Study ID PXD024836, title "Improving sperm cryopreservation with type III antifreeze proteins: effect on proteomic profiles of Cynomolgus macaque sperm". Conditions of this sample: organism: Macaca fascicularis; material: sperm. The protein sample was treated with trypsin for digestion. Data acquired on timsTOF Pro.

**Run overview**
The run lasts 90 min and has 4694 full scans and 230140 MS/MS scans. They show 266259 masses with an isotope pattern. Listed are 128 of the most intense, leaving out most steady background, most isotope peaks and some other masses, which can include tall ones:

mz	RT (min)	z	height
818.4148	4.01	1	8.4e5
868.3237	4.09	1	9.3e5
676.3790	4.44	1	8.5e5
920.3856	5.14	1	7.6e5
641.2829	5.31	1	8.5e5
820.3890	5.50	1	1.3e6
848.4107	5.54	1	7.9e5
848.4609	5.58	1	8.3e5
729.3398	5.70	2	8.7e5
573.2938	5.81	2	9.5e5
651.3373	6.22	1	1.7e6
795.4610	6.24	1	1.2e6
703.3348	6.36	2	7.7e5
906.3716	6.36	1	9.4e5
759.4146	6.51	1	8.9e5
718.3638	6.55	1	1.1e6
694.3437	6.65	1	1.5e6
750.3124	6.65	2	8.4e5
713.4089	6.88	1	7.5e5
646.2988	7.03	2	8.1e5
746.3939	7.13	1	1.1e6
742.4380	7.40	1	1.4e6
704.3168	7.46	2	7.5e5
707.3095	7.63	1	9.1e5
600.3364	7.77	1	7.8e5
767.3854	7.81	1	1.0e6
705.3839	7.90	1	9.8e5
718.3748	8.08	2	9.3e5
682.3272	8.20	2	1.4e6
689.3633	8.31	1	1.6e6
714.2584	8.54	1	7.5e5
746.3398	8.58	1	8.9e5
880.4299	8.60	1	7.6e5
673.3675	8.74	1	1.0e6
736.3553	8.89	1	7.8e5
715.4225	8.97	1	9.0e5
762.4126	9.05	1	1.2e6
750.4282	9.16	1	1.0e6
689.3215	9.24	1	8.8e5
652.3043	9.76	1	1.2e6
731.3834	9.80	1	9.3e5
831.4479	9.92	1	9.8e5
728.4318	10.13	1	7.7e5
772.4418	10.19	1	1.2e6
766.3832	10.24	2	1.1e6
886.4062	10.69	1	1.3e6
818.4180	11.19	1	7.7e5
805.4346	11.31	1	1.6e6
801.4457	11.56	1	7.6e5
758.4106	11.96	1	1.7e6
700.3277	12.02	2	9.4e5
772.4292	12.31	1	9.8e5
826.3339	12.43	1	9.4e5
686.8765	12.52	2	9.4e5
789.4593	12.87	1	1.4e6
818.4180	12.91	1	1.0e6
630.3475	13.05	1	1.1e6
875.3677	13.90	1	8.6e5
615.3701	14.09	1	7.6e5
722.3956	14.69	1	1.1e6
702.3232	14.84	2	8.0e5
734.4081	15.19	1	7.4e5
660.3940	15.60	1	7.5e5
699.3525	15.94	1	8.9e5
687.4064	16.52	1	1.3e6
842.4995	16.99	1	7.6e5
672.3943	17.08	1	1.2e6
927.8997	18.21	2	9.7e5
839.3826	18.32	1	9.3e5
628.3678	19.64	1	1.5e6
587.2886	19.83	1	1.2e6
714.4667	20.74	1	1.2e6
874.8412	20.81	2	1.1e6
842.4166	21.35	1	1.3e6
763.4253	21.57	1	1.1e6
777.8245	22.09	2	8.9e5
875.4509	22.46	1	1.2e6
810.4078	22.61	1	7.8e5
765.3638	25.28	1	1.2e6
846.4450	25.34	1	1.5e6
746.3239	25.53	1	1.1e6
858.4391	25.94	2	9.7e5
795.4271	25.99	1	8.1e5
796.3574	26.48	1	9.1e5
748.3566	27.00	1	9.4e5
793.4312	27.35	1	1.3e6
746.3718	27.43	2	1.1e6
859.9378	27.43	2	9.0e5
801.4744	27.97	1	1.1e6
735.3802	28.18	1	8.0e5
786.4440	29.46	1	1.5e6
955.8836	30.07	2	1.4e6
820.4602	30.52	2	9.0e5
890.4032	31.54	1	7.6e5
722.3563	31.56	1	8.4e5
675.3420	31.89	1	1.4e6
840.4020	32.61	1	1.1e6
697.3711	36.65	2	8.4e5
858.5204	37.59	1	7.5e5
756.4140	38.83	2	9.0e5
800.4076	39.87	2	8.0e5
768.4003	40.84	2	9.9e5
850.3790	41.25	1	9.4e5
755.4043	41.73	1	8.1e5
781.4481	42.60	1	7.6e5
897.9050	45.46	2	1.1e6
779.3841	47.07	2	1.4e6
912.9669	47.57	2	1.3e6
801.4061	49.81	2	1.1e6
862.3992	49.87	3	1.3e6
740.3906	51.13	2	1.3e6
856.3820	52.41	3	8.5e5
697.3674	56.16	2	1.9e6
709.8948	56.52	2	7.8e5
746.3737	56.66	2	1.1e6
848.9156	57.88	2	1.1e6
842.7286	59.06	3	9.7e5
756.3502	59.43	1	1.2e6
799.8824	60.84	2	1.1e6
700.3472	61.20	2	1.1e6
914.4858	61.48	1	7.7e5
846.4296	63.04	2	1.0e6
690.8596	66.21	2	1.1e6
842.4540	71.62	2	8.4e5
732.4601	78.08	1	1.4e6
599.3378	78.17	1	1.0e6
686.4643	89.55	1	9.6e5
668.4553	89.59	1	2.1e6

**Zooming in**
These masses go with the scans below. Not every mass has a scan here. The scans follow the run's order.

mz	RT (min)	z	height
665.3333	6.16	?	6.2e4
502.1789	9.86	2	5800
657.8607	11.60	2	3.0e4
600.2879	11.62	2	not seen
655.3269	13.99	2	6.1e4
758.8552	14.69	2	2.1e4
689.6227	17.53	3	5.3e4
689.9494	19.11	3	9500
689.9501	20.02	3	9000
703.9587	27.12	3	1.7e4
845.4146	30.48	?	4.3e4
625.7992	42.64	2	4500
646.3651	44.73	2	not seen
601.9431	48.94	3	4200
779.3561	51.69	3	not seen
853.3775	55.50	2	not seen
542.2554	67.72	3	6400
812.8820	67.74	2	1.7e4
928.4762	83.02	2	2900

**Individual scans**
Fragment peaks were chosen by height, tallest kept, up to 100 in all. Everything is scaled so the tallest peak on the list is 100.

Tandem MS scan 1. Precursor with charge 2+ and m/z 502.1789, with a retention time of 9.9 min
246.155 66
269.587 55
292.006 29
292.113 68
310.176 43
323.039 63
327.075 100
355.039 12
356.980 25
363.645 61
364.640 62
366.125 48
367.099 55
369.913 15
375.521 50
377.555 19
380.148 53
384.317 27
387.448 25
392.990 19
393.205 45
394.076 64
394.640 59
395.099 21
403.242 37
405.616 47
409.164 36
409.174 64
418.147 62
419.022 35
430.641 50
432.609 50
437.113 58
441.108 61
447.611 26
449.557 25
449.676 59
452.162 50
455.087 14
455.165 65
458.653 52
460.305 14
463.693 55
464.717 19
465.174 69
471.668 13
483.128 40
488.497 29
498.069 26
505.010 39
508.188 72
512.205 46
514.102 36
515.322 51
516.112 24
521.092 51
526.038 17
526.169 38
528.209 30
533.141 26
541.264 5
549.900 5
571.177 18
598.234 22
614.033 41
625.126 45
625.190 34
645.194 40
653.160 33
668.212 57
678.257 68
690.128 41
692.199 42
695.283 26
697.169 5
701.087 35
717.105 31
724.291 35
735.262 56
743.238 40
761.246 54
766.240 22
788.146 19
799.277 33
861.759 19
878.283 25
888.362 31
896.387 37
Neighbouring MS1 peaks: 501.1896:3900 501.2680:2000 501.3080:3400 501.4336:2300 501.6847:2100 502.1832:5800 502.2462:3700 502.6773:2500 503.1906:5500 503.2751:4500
Candidate: unknown

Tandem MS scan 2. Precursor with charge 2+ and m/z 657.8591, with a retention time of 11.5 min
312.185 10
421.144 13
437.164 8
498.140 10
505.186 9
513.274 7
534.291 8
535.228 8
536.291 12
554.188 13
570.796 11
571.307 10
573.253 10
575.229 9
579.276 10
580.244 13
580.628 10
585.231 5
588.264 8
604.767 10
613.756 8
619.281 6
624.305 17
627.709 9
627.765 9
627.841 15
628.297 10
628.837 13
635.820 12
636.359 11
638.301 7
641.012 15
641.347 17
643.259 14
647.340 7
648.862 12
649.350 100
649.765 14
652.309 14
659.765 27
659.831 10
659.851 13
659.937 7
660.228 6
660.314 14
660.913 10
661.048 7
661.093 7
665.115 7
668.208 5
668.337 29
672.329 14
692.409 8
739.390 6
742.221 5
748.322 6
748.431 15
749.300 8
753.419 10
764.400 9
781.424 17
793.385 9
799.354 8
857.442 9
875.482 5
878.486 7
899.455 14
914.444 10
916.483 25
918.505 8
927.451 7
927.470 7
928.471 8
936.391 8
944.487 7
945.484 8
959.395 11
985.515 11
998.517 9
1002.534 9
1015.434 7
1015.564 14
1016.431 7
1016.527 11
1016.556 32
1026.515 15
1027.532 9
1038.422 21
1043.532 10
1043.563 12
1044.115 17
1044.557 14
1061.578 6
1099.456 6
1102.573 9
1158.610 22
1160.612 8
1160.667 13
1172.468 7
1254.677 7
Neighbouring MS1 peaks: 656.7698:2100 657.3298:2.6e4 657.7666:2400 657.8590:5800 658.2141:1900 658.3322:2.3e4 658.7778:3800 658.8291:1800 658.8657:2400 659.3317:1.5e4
Candidate: RGPQQTLYVPR
ID confidence: very strong
Other contenders: none found
Explained peaks: 513.27 (b9-H2O^2+) | 534.29 (y4) | 570.80 (b10^2+) | 571.31 (y10-NH3^2+) | 648.86 (precursor-H2O^2+) | 649.35 (precursor-NH3^2+) | 668.34 (b6) | 748.43 (y6) | 764.40 (b7-NH3) | 781.42 (b7) | 927.47 (b8-NH3) | 944.49 (b8) | 945.48 (b8 isotope) | 1015.56 (a9) | 1026.52 (b9-NH3) | 1043.56 (b9) | 1158.61 (y10)

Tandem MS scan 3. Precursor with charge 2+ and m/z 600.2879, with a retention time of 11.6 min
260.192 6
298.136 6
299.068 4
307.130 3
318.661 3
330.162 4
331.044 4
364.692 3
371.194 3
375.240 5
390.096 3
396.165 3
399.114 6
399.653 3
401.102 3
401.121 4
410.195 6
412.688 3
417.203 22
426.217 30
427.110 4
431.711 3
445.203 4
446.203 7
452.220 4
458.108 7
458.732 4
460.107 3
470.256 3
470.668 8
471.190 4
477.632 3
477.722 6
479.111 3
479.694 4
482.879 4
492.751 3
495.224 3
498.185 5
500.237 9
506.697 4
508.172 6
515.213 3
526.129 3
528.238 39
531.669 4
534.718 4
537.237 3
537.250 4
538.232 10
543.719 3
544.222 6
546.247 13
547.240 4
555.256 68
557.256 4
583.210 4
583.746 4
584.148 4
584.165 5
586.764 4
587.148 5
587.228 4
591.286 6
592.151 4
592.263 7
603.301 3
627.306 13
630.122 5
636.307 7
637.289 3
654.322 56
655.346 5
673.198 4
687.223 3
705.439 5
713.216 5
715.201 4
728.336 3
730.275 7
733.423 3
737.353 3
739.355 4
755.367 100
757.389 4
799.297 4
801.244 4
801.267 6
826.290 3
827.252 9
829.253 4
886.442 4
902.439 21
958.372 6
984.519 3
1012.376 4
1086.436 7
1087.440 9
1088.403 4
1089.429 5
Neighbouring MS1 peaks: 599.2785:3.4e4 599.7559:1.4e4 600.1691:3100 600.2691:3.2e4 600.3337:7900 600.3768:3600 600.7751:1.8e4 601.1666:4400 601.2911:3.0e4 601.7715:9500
Candidate: (-18.01)-ESVFTVEGGHR
ID confidence: moderate
Other contenders: none found
Explained peaks: 298.14 (b3) | 318.66 (y6-H2O^2+) | 330.16 (int(TVE)) | 426.22 (y4) | 445.20 (b4) | 492.75 (y9-NH3^2+) | 528.24 (b5-H2O) | 537.25 (y5-H2O) | 538.23 (y5-NH3) | 546.25 (b5) | 555.26 (y5) | 591.29 (precursor-H2O^2+) | 627.31 (b6-H2O) | 636.31 (y6-H2O) | 637.29 (y6-NH3) | 654.32 (y6) | 737.35 (y7-H2O) | 755.37 (y7) | 902.44 (y8)

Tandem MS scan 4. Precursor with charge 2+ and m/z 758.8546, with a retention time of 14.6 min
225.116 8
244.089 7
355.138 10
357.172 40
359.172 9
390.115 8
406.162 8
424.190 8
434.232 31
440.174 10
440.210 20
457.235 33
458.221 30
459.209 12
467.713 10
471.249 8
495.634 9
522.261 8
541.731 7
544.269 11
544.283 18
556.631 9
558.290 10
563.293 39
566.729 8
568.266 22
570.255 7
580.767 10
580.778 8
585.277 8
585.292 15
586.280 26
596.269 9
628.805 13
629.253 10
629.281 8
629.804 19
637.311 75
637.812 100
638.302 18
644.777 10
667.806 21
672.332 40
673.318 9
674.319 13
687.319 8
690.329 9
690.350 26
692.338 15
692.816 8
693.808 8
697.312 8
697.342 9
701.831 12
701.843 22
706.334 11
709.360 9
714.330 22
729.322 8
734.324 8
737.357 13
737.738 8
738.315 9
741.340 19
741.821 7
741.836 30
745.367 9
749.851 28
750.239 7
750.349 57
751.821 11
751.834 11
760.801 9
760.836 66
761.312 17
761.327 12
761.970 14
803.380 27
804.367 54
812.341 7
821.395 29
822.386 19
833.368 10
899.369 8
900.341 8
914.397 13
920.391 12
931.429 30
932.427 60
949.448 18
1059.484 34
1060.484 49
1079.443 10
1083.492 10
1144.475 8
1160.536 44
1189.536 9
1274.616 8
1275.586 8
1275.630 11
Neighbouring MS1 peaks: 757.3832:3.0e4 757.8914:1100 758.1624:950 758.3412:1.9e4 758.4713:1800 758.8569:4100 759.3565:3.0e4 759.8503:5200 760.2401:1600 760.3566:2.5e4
Candidate: no confident match

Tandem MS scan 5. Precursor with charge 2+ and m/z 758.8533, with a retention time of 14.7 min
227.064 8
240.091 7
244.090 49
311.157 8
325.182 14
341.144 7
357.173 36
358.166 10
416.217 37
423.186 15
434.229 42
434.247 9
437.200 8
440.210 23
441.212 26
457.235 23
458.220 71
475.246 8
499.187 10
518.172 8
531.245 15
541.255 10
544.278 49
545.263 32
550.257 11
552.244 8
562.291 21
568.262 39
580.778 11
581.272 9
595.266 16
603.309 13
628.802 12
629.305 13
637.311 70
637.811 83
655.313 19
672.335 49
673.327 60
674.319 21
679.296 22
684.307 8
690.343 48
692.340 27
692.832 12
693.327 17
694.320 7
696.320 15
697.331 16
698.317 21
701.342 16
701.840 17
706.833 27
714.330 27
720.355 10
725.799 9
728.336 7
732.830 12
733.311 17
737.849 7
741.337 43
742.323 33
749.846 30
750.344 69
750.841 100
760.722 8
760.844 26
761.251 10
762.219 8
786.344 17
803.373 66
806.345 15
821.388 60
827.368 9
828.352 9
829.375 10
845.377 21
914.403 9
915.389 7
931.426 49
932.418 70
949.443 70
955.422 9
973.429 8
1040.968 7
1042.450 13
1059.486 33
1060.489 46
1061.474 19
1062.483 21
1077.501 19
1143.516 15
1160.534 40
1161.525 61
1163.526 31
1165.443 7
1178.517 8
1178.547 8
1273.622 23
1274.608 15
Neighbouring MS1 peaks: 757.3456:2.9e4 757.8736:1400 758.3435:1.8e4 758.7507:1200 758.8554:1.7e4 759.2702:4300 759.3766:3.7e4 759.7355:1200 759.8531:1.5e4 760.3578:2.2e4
Candidate: DQLT(-18.01)QQMQQGTTR
ID confidence: weak
Other contenders: DQLTQQMQQGT(-18.01)TR, very weak; DQLTQQMQQGTT(-18.01)R, very weak
Localization is not certain.
Explained peaks, assuming the first: 227.06 (b2-NH3) | 244.09 (b2) | 325.18 (int(QLT(-18.01))) | 357.17 (b3) | 416.22 (y4-H2O) | 423.19 (b4-NH3) | 434.23 (y4) | 440.21 (b4) | 544.28 (y5-H2O) | 545.26 (y5-NH3) | 550.26 (b5-H2O) | 562.29 (y5) | 568.26 (b5) | 580.78 (y10^2+) | 628.80 (y11-NH3^2+) | 629.31 (y11-NH3^2+ isotope) | 637.31 (y11^2+) | 637.81 (y11^2+ isotope) | 672.34 (y6-H2O) | 673.33 (y6-NH3) | 679.30 (b6-NH3) | 690.34 (y6) | 692.34 (y12-H2O^2+) | 692.83 (y12-NH3^2+) | 696.32 (b6) | 701.34 (y12^2+) | 701.84 (y12^2+ isotope) | 749.85 (precursor-H2O^2+) | 750.34 (precursor-NH3^2+) | 750.84 (precursor-NH3^2+ isotope) | 803.37 (y7-H2O) | 821.39 (y7) | 827.37 (b7) | 931.43 (y8-H2O) | 932.42 (y8-NH3) | 949.44 (y8) | 955.42 (b8) | 1059.49 (y9-H2O) | 1060.49 (y9-NH3) | 1077.50 (y9) | 1143.52 (y10-NH3) | 1160.53 (y10) | 1273.62 (y11)

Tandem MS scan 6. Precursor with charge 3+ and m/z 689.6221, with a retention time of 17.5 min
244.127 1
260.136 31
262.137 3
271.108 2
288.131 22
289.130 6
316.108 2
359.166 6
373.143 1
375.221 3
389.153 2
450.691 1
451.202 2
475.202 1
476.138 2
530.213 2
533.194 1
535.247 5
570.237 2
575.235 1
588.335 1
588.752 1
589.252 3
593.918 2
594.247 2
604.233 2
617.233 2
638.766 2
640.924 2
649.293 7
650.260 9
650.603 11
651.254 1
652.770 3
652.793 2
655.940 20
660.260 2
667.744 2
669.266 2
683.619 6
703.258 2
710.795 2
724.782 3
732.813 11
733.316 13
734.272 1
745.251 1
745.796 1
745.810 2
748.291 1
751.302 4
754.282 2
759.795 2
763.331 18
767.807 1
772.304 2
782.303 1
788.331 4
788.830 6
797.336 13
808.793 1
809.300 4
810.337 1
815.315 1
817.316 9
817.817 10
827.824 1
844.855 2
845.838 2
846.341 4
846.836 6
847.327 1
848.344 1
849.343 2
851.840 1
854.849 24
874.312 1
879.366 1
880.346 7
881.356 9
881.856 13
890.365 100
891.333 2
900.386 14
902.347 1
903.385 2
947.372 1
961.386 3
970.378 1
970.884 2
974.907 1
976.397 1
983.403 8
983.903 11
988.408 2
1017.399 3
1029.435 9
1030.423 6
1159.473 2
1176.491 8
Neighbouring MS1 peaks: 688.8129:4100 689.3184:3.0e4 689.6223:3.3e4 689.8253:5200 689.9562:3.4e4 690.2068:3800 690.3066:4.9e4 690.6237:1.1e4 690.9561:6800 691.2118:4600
Candidate: TWADEC(+57.02)KFEHNNC(+57.02)LDK
ID confidence: very strong
Other contenders: none found
Explained peaks: 244.13 (y2-H2O) | 260.14 (a2) | 262.14 (y2) | 288.13 (b2) | 289.13 (int(C(+57.02)K)) | 316.11 (int(ADE)) | 359.17 (b3) | 373.14 (int(WAD)) | 375.22 (y3) | 450.69 (y7^2+) | 476.14 (int(ADEC(+57.02))) | 533.19 (int(DEC(+57.02)K)) | 535.25 (y4) | 570.24 (y13^3+) | 575.24 (b9-H2O^2+) | 588.75 (y9^2+) | 649.29 (y5) | 652.77 (b10^2+) | 652.79 (y10^2+) | 655.94 (y15^3+) | 683.62 (precursor-H2O^3+) | 732.81 (y11^2+) | 733.32 (y11^2+ isotope) | 745.25 (b6-H2O) | 763.33 (y6) | 788.33 (y12-H2O^2+) | 788.83 (y12-NH3^2+) | 797.34 (y12^2+) | 845.84 (y13-H2O^2+) | 846.34 (y13-NH3^2+) | 846.84 (b13^2+) | 854.85 (y13^2+) | 881.36 (y14-H2O^2+) | 881.86 (y14-NH3^2+) | 890.37 (y14^2+) | 900.39 (y7) | 974.91 (y15-NH3^2+) | 983.40 (y15^2+) | 983.90 (y15^2+ isotope) | 1029.44 (y8) | 1159.47 (y9-NH3) | 1176.49 (y9)

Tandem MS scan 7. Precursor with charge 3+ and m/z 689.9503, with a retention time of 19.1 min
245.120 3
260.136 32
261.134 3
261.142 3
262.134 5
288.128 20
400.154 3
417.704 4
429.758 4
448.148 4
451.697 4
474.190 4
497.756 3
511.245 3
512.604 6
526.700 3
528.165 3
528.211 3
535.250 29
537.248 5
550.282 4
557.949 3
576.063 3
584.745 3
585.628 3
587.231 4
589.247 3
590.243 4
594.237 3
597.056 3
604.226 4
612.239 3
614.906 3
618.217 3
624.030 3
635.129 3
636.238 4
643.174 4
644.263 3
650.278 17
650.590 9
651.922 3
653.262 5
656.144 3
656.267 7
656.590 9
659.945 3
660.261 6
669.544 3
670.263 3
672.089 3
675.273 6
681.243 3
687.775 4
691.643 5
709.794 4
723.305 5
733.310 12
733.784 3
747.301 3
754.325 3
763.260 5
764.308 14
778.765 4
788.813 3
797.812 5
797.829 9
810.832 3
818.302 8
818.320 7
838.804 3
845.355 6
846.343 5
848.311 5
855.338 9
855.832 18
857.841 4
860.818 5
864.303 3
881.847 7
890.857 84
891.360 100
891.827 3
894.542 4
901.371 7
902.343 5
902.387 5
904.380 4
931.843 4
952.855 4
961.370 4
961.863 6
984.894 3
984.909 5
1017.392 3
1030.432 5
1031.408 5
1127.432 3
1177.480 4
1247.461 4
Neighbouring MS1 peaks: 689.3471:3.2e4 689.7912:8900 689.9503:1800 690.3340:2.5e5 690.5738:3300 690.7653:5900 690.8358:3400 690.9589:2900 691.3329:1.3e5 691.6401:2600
Relative to scan 6, this peptide measures about 0.98 Da heavier. Shared peaks include scan 6's b2, y2 and y4. Shifted by that mass: that scan's y5 to 650.28, y6 to 764.31, y7 to 901.37, y8 to 1030.43, y9 to 1177.48.
Candidate: TWADEC(+57.02)KFEHNN(+0.98)C(+57.02)LDK
ID confidence: very strong
Other contenders: none found
Explained peaks: 260.14 (a2) | 262.13 (y2) | 288.13 (b2) | 474.19 (b4) | 535.25 (y4) | 589.25 (y9^2+) | 644.26 (b10-NH3^2+) | 650.28 (y5) | 656.27 (y15^3+) | 709.79 (b11^2+) | 733.31 (y11^2+) | 747.30 (y6-NH3) | 763.26 (b6) | 764.31 (y6) | 788.81 (y12-H2O^2+) | 797.83 (y12^2+) | 838.80 (b13-NH3^2+) | 846.34 (y13-H2O^2+) | 855.34 (y13^2+) | 855.83 (y13^2+ isotope) | 881.85 (y14-H2O^2+) | 890.86 (y14^2+) | 891.36 (b7) | 901.37 (y7) | 952.86 (b15-NH3^2+) | 961.37 (b15^2+) | 961.86 (b15^2+ isotope) | 1030.43 (y8) | 1177.48 (y9)

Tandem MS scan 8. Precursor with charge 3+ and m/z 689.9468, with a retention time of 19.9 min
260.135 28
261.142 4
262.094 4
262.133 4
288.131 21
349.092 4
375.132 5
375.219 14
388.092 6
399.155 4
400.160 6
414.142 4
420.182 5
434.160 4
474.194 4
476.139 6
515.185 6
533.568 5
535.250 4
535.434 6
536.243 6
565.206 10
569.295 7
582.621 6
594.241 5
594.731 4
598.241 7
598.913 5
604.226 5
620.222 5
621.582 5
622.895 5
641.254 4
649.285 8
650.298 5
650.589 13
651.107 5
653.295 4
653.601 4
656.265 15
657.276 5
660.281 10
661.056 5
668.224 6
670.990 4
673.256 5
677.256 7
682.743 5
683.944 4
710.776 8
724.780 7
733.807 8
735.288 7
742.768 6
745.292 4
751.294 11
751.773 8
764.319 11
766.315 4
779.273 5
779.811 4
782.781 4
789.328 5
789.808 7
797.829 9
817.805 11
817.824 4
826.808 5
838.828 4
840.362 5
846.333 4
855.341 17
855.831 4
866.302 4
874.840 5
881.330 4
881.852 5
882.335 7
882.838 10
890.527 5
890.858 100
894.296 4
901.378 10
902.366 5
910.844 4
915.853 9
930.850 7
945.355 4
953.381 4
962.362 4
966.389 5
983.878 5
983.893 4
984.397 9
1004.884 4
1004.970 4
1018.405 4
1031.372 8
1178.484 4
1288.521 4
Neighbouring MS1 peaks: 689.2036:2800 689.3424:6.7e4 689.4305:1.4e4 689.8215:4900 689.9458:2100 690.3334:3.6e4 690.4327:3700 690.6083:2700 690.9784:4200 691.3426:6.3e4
Same precursor as scan 7. A modification may sit on another residue here, which would move the fragments between the two sites. Recurring here: scan 7's y2, y4, y6, y7, y12^2+, y13^2+, y14^2+ and y15^3+.
Candidate: TWADEC(+57.02)KFEHN(+0.98)NC(+57.02)LDK
ID confidence: strong
Other contenders: TWADEC(+57.02)KFEHNN(+0.98)C(+57.02)LDK, very weak
Localization is not certain.
Explained peaks, assuming the first: 260.14 (a2) | 262.13 (y2) | 288.13 (b2) | 375.22 (y3) | 474.19 (b4) | 476.14 (int(ADEC(+57.02))) | 535.25 (y4) | 594.24 (y14^3+) | 649.29 (y5) | 653.30 (y10^2+) | 656.27 (y15^3+) | 683.94 (precursor-H2O^3+) | 764.32 (y6) | 797.83 (y12^2+) | 846.33 (y13-H2O^2+) | 855.34 (y13^2+) | 881.85 (y14-H2O^2+) | 882.34 (y14-NH3^2+) | 882.84 (y14-NH3^2+ isotope) | 890.86 (y14^2+) | 901.38 (y7) | 983.89 (y15^2+)

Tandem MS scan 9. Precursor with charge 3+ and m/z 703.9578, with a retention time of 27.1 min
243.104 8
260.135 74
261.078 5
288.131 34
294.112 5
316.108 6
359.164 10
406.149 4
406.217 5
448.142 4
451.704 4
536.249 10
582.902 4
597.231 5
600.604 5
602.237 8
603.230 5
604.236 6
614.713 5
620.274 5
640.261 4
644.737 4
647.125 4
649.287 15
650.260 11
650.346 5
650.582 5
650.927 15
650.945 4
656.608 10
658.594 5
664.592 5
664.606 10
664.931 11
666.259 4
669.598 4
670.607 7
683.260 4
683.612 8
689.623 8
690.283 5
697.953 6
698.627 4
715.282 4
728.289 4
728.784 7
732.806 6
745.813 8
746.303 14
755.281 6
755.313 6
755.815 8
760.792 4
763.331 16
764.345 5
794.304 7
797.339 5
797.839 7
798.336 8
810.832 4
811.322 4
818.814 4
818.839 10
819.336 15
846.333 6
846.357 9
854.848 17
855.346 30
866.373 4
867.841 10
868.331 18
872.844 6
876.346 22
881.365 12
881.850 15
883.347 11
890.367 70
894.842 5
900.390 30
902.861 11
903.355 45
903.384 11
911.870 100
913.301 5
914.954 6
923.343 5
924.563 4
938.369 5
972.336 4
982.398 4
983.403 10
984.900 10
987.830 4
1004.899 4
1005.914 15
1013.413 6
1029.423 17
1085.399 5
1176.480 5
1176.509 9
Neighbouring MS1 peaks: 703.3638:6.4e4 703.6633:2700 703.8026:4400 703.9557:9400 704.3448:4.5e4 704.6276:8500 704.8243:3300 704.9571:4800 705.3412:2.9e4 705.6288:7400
Relative to scan 6, the neutral mass is about 43.01 Da heavier. Shared peaks include scan 6's b2, b3, y5, y6, y7, y8 and y9. Shifted by that mass, divided by the ion's charge: scan 6's b13^2+ to 868.33, y12^2+ to 818.84, y13^2+ to 876.35, y14^2+ to 911.87, y15^2+ to 1004.90.
Candidate: TWADEC(+57.02)K(+43.01)FEHNNC(+57.02)LDK
ID confidence: strong
Other contenders: none found
Explained peaks: 260.14 (a2) | 288.13 (b2) | 316.11 (int(ADE)) | 359.16 (b3) | 597.23 (b9-NH3^2+) | 603.23 (b5) | 649.29 (y5) | 697.95 (precursor-H2O^3+) | 745.81 (y11-NH3^2+) | 746.30 (y6-NH3) | 763.33 (y6) | 818.84 (y12^2+) | 819.34 (y12^2+ isotope) | 867.84 (y13-NH3^2+) | 868.33 (b13^2+) | 876.35 (y13^2+) | 883.35 (y7-NH3) | 900.39 (y7) | 902.86 (y14-H2O^2+) | 903.36 (y14-NH3^2+) | 911.87 (y14^2+) | 982.40 (b15^2+) | 1004.90 (y15^2+) | 1029.42 (y8) | 1176.51 (y9)

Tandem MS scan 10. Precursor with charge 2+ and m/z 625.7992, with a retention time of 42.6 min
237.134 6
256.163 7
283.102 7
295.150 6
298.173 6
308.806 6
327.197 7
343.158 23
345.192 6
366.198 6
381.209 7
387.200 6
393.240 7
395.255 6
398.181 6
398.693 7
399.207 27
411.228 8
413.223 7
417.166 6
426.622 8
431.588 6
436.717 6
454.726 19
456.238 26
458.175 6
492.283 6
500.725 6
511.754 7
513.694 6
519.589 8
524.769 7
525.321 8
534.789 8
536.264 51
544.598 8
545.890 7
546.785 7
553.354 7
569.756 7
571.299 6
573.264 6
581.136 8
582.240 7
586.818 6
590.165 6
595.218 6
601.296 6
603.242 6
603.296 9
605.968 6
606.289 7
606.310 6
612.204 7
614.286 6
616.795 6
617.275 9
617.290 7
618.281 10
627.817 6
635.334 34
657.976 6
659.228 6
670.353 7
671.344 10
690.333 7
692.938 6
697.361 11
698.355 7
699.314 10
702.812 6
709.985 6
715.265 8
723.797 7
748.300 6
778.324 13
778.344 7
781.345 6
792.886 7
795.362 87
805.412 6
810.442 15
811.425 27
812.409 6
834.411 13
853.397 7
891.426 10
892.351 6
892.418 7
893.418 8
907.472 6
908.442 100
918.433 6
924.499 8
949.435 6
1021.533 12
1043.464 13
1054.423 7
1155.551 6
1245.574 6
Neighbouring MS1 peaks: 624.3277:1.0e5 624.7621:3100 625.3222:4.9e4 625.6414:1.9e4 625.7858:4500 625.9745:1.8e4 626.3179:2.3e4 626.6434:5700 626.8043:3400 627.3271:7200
Candidate: DNILC(+57.02)VHSHR
ID confidence: very strong
Other contenders: none found
Explained peaks: 237.13 (int(VH)) | 295.15 (y2-NH3) | 343.16 (b3) | 387.20 (int(ILC(+57.02))) | 398.18 (y6^2+) | 399.21 (y3) | 454.73 (y7^2+) | 456.24 (b4) | 536.26 (y4) | 616.80 (precursor-H2O^2+) | 617.29 (precursor-NH3^2+) | 635.33 (y5) | 778.34 (y6-NH3) | 795.36 (y6) | 891.43 (y7-NH3) | 908.44 (y7) | 1021.53 (y8)

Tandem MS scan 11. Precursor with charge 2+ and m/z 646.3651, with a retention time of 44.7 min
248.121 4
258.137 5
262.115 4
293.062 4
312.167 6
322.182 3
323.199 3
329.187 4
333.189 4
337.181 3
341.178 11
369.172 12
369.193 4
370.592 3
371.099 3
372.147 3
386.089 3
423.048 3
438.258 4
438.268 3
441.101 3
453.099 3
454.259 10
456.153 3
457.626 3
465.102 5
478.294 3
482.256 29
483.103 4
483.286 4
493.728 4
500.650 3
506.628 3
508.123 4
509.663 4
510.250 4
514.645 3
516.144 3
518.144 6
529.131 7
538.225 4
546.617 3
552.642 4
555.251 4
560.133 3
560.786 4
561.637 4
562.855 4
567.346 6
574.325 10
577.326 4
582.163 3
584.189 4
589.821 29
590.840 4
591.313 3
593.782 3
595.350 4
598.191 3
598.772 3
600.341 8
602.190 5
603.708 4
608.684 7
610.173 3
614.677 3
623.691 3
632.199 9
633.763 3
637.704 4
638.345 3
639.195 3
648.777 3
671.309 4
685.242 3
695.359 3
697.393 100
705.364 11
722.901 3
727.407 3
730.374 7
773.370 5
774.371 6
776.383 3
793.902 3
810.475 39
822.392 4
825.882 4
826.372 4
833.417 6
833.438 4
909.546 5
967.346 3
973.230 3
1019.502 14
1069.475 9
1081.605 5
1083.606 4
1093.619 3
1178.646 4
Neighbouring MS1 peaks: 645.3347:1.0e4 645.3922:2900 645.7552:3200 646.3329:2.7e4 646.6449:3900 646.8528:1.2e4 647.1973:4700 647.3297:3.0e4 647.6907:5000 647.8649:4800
Candidate: LPGDVLPTGIPGR
ID confidence: very strong
Other contenders: none found
Explained peaks: 312.17 (y3-NH3) | 329.19 (y3) | 369.17 (int(PGDV)) | 454.26 (a5) | 482.26 (b5) | 567.35 (a6) | 577.33 (b6-H2O) | 589.82 (y12^2+) | 595.35 (b6) | 600.34 (y6) | 697.39 (y7) | 810.48 (y8) | 909.55 (y9) | 1081.61 (y11) | 1178.65 (y12)

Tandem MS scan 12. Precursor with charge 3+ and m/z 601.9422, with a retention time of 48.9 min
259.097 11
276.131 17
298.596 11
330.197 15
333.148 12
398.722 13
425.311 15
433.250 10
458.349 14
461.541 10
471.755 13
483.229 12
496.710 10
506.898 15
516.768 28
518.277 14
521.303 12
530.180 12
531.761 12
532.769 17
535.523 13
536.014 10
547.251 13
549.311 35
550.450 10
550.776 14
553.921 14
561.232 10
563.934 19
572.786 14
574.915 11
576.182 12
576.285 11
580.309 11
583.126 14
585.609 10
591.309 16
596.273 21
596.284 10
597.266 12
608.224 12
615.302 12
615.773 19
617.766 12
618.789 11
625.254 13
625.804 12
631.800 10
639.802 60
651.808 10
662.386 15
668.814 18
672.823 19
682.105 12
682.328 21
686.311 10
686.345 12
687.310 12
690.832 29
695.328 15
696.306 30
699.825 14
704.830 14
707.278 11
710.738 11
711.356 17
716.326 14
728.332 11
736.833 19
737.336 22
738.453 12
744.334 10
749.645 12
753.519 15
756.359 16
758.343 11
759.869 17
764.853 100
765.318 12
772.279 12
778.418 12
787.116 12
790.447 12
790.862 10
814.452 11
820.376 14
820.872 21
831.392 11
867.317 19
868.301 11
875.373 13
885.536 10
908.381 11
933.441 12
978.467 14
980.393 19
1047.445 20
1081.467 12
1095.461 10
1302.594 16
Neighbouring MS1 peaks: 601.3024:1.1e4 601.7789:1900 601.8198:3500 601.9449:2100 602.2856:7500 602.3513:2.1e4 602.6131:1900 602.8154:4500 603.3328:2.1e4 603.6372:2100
Candidate: FQGLQHLLC(+57.02)THMSTM
ID confidence: strong
Other contenders: none found
Explained peaks: 276.13 (b2) | 547.25 (y9^2+) | 596.27 (precursor-NH3^3+) | 615.77 (y10^2+) | 707.28 (y6) | 711.36 (b6) | 764.85 (y13^2+) | 820.38 (y14-NH3^2+) | 820.87 (y14-NH3^2+ isotope) | 867.32 (y7) | 980.39 (y8)

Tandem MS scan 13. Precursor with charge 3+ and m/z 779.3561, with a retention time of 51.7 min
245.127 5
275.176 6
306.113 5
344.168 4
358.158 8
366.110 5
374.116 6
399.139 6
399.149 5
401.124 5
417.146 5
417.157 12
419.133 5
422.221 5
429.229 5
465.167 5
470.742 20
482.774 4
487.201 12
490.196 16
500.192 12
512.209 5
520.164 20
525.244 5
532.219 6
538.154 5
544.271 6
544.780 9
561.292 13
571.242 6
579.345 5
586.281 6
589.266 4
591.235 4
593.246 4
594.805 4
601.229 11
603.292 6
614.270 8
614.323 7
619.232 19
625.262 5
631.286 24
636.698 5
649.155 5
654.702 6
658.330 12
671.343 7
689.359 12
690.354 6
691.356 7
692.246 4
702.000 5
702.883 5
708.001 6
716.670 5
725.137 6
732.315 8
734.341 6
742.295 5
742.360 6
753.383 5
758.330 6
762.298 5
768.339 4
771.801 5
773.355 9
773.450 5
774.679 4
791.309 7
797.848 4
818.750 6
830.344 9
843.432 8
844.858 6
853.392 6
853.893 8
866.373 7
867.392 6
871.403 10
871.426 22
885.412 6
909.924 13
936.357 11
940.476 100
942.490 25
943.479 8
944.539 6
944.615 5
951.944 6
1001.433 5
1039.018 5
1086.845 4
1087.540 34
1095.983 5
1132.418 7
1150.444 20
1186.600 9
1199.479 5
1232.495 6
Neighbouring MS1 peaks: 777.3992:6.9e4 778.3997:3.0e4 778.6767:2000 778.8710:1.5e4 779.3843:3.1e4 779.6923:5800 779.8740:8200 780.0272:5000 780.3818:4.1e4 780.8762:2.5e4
Candidate: unknown

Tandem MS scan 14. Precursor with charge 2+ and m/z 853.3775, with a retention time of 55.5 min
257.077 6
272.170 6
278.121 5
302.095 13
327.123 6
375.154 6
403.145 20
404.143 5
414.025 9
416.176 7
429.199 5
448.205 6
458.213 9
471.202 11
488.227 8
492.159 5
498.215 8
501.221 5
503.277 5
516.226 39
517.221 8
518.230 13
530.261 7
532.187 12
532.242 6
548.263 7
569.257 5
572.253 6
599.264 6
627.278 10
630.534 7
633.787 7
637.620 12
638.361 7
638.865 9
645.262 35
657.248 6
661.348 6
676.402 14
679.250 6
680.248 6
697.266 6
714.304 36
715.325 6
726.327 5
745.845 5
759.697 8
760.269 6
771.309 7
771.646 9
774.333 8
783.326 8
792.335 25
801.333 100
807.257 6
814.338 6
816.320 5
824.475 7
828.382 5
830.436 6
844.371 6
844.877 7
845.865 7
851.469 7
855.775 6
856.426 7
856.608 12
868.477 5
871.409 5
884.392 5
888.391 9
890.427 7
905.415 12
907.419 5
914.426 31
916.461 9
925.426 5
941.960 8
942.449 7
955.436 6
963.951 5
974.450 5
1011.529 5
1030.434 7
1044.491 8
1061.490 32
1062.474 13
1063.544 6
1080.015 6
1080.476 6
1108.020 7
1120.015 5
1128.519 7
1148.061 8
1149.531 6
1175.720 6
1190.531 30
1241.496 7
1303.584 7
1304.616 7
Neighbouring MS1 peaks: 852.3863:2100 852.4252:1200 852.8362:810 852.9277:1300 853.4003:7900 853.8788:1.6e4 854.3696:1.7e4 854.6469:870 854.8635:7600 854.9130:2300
Candidate: TDGEIEFISSMEGYK
ID confidence: very strong
Other contenders: none found
Explained peaks: 302.10 (int(DGE)) | 403.15 (b4) | 498.22 (b5-H2O) | 516.23 (b5) | 627.28 (y5) | 645.26 (b6) | 714.30 (y6) | 774.33 (b7-H2O) | 783.33 (y7-H2O) | 792.34 (b7) | 801.33 (y7) | 844.37 (precursor-H2O^2+) | 844.88 (precursor-NH3^2+) | 905.42 (b8) | 914.43 (y8) | 974.45 (b9-H2O) | 1061.49 (y9) | 1190.53 (y10)

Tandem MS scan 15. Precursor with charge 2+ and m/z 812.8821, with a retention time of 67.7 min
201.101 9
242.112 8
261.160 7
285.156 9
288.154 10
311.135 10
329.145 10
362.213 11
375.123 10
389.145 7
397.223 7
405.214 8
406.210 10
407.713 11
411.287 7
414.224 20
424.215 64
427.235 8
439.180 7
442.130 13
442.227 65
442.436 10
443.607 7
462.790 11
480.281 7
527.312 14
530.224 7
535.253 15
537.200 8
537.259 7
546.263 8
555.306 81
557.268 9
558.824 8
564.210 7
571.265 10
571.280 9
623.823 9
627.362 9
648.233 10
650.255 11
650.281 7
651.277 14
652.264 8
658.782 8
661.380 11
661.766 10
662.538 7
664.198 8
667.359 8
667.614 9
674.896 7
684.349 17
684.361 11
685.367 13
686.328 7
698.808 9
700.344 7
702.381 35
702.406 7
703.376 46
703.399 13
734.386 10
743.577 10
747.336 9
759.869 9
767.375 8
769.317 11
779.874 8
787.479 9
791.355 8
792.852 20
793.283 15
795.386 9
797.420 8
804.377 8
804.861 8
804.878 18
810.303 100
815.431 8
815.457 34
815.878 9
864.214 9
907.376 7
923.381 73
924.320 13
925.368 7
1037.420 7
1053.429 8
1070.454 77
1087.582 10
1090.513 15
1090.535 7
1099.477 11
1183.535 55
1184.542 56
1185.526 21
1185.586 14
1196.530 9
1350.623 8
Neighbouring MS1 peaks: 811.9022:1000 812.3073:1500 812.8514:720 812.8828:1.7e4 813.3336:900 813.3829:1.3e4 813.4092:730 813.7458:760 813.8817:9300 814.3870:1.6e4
Candidate: PGSSILFLC(+57.02)DMQEK
ID confidence: very strong
Other contenders: none found
Explained peaks: 242.11 (b3) | 288.15 (int(SSI)) | 311.14 (b4-H2O) | 329.15 (b4) | 389.15 (int(LC(+57.02)D)) | 424.22 (b5-H2O) | 442.23 (b5) | 527.31 (a6) | 535.25 (y4) | 555.31 (b6) | 650.28 (y5) | 684.36 (b7-H2O) | 702.38 (b7) | 793.28 (y6-NH3) | 804.38 (precursor-NH3^2+) | 810.30 (y6) | 815.46 (b8) | 923.38 (y7) | 1053.43 (y8-NH3) | 1070.45 (y8) | 1090.51 (b10) | 1183.54 (y9) | 1184.54 (y9 isotope)

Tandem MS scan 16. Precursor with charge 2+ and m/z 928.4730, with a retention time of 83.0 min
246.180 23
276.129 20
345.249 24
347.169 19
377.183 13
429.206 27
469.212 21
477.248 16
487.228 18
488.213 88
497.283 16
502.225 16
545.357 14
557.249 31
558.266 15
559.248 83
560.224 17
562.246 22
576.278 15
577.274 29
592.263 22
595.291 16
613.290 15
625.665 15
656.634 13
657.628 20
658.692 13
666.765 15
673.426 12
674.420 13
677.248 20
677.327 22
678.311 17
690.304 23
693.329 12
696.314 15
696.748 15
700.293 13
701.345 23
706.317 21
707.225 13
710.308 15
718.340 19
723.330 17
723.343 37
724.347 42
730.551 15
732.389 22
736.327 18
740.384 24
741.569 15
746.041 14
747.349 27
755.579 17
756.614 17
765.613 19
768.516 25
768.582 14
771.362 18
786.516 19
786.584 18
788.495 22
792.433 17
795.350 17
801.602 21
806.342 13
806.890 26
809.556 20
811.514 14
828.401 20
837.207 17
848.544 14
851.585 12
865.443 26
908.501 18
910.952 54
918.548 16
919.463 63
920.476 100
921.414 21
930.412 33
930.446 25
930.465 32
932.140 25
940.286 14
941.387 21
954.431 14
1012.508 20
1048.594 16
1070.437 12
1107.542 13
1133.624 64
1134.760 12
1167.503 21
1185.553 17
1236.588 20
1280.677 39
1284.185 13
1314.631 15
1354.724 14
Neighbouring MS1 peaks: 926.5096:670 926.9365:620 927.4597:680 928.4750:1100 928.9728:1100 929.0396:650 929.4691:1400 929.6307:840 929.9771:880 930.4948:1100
Candidate: QTFQAFSEMLQSLVVK
ID confidence: very strong
Other contenders: none found
Explained peaks: 246.18 (y2) | 345.25 (y3) | 347.17 (int(FQA)) | 377.18 (b3) | 487.23 (b4-H2O) | 488.21 (b4-NH3) | 545.36 (y5) | 558.27 (b5-H2O) | 559.25 (b5-NH3) | 576.28 (b5) | 673.43 (y6) | 706.32 (b6-NH3) | 723.34 (b6) | 740.38 (y13^2+) | 786.52 (y7) | 919.46 (precursor-H2O^2+) | 921.41 (b8-H2O) | 1133.62 (y10) | 1280.68 (y11)

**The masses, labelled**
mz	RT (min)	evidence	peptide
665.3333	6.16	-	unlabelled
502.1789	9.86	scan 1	unlabelled
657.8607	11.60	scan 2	RGPQQTLYVPR
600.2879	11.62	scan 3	(-18.01)-ESVFTVEGGHR (uncertain)
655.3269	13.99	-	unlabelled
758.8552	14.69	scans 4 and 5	DQLT(-18.01)QQMQQGTTR (site uncertain)
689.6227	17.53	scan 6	TWADEC(+57.02)KFEHNNC(+57.02)LDK
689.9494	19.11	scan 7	TWADEC(+57.02)KFEHNN(+0.98)C(+57.02)LDK
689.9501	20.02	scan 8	TWADEC(+57.02)KFEHN(+0.98)NC(+57.02)LDK (site uncertain)
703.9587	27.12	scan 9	TWADEC(+57.02)K(+43.01)FEHNNC(+57.02)LDK
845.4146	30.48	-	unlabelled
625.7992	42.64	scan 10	DNILC(+57.02)VHSHR
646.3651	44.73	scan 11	LPGDVLPTGIPGR
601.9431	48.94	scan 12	FQGLQHLLC(+57.02)THMSTM
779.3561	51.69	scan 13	unlabelled
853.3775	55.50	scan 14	TDGEIEFISSMEGYK
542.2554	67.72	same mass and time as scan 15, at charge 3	PGSSILFLC(+57.02)DMQEK
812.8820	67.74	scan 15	PGSSILFLC(+57.02)DMQEK
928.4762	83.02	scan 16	QTFQAFSEMLQSLVVK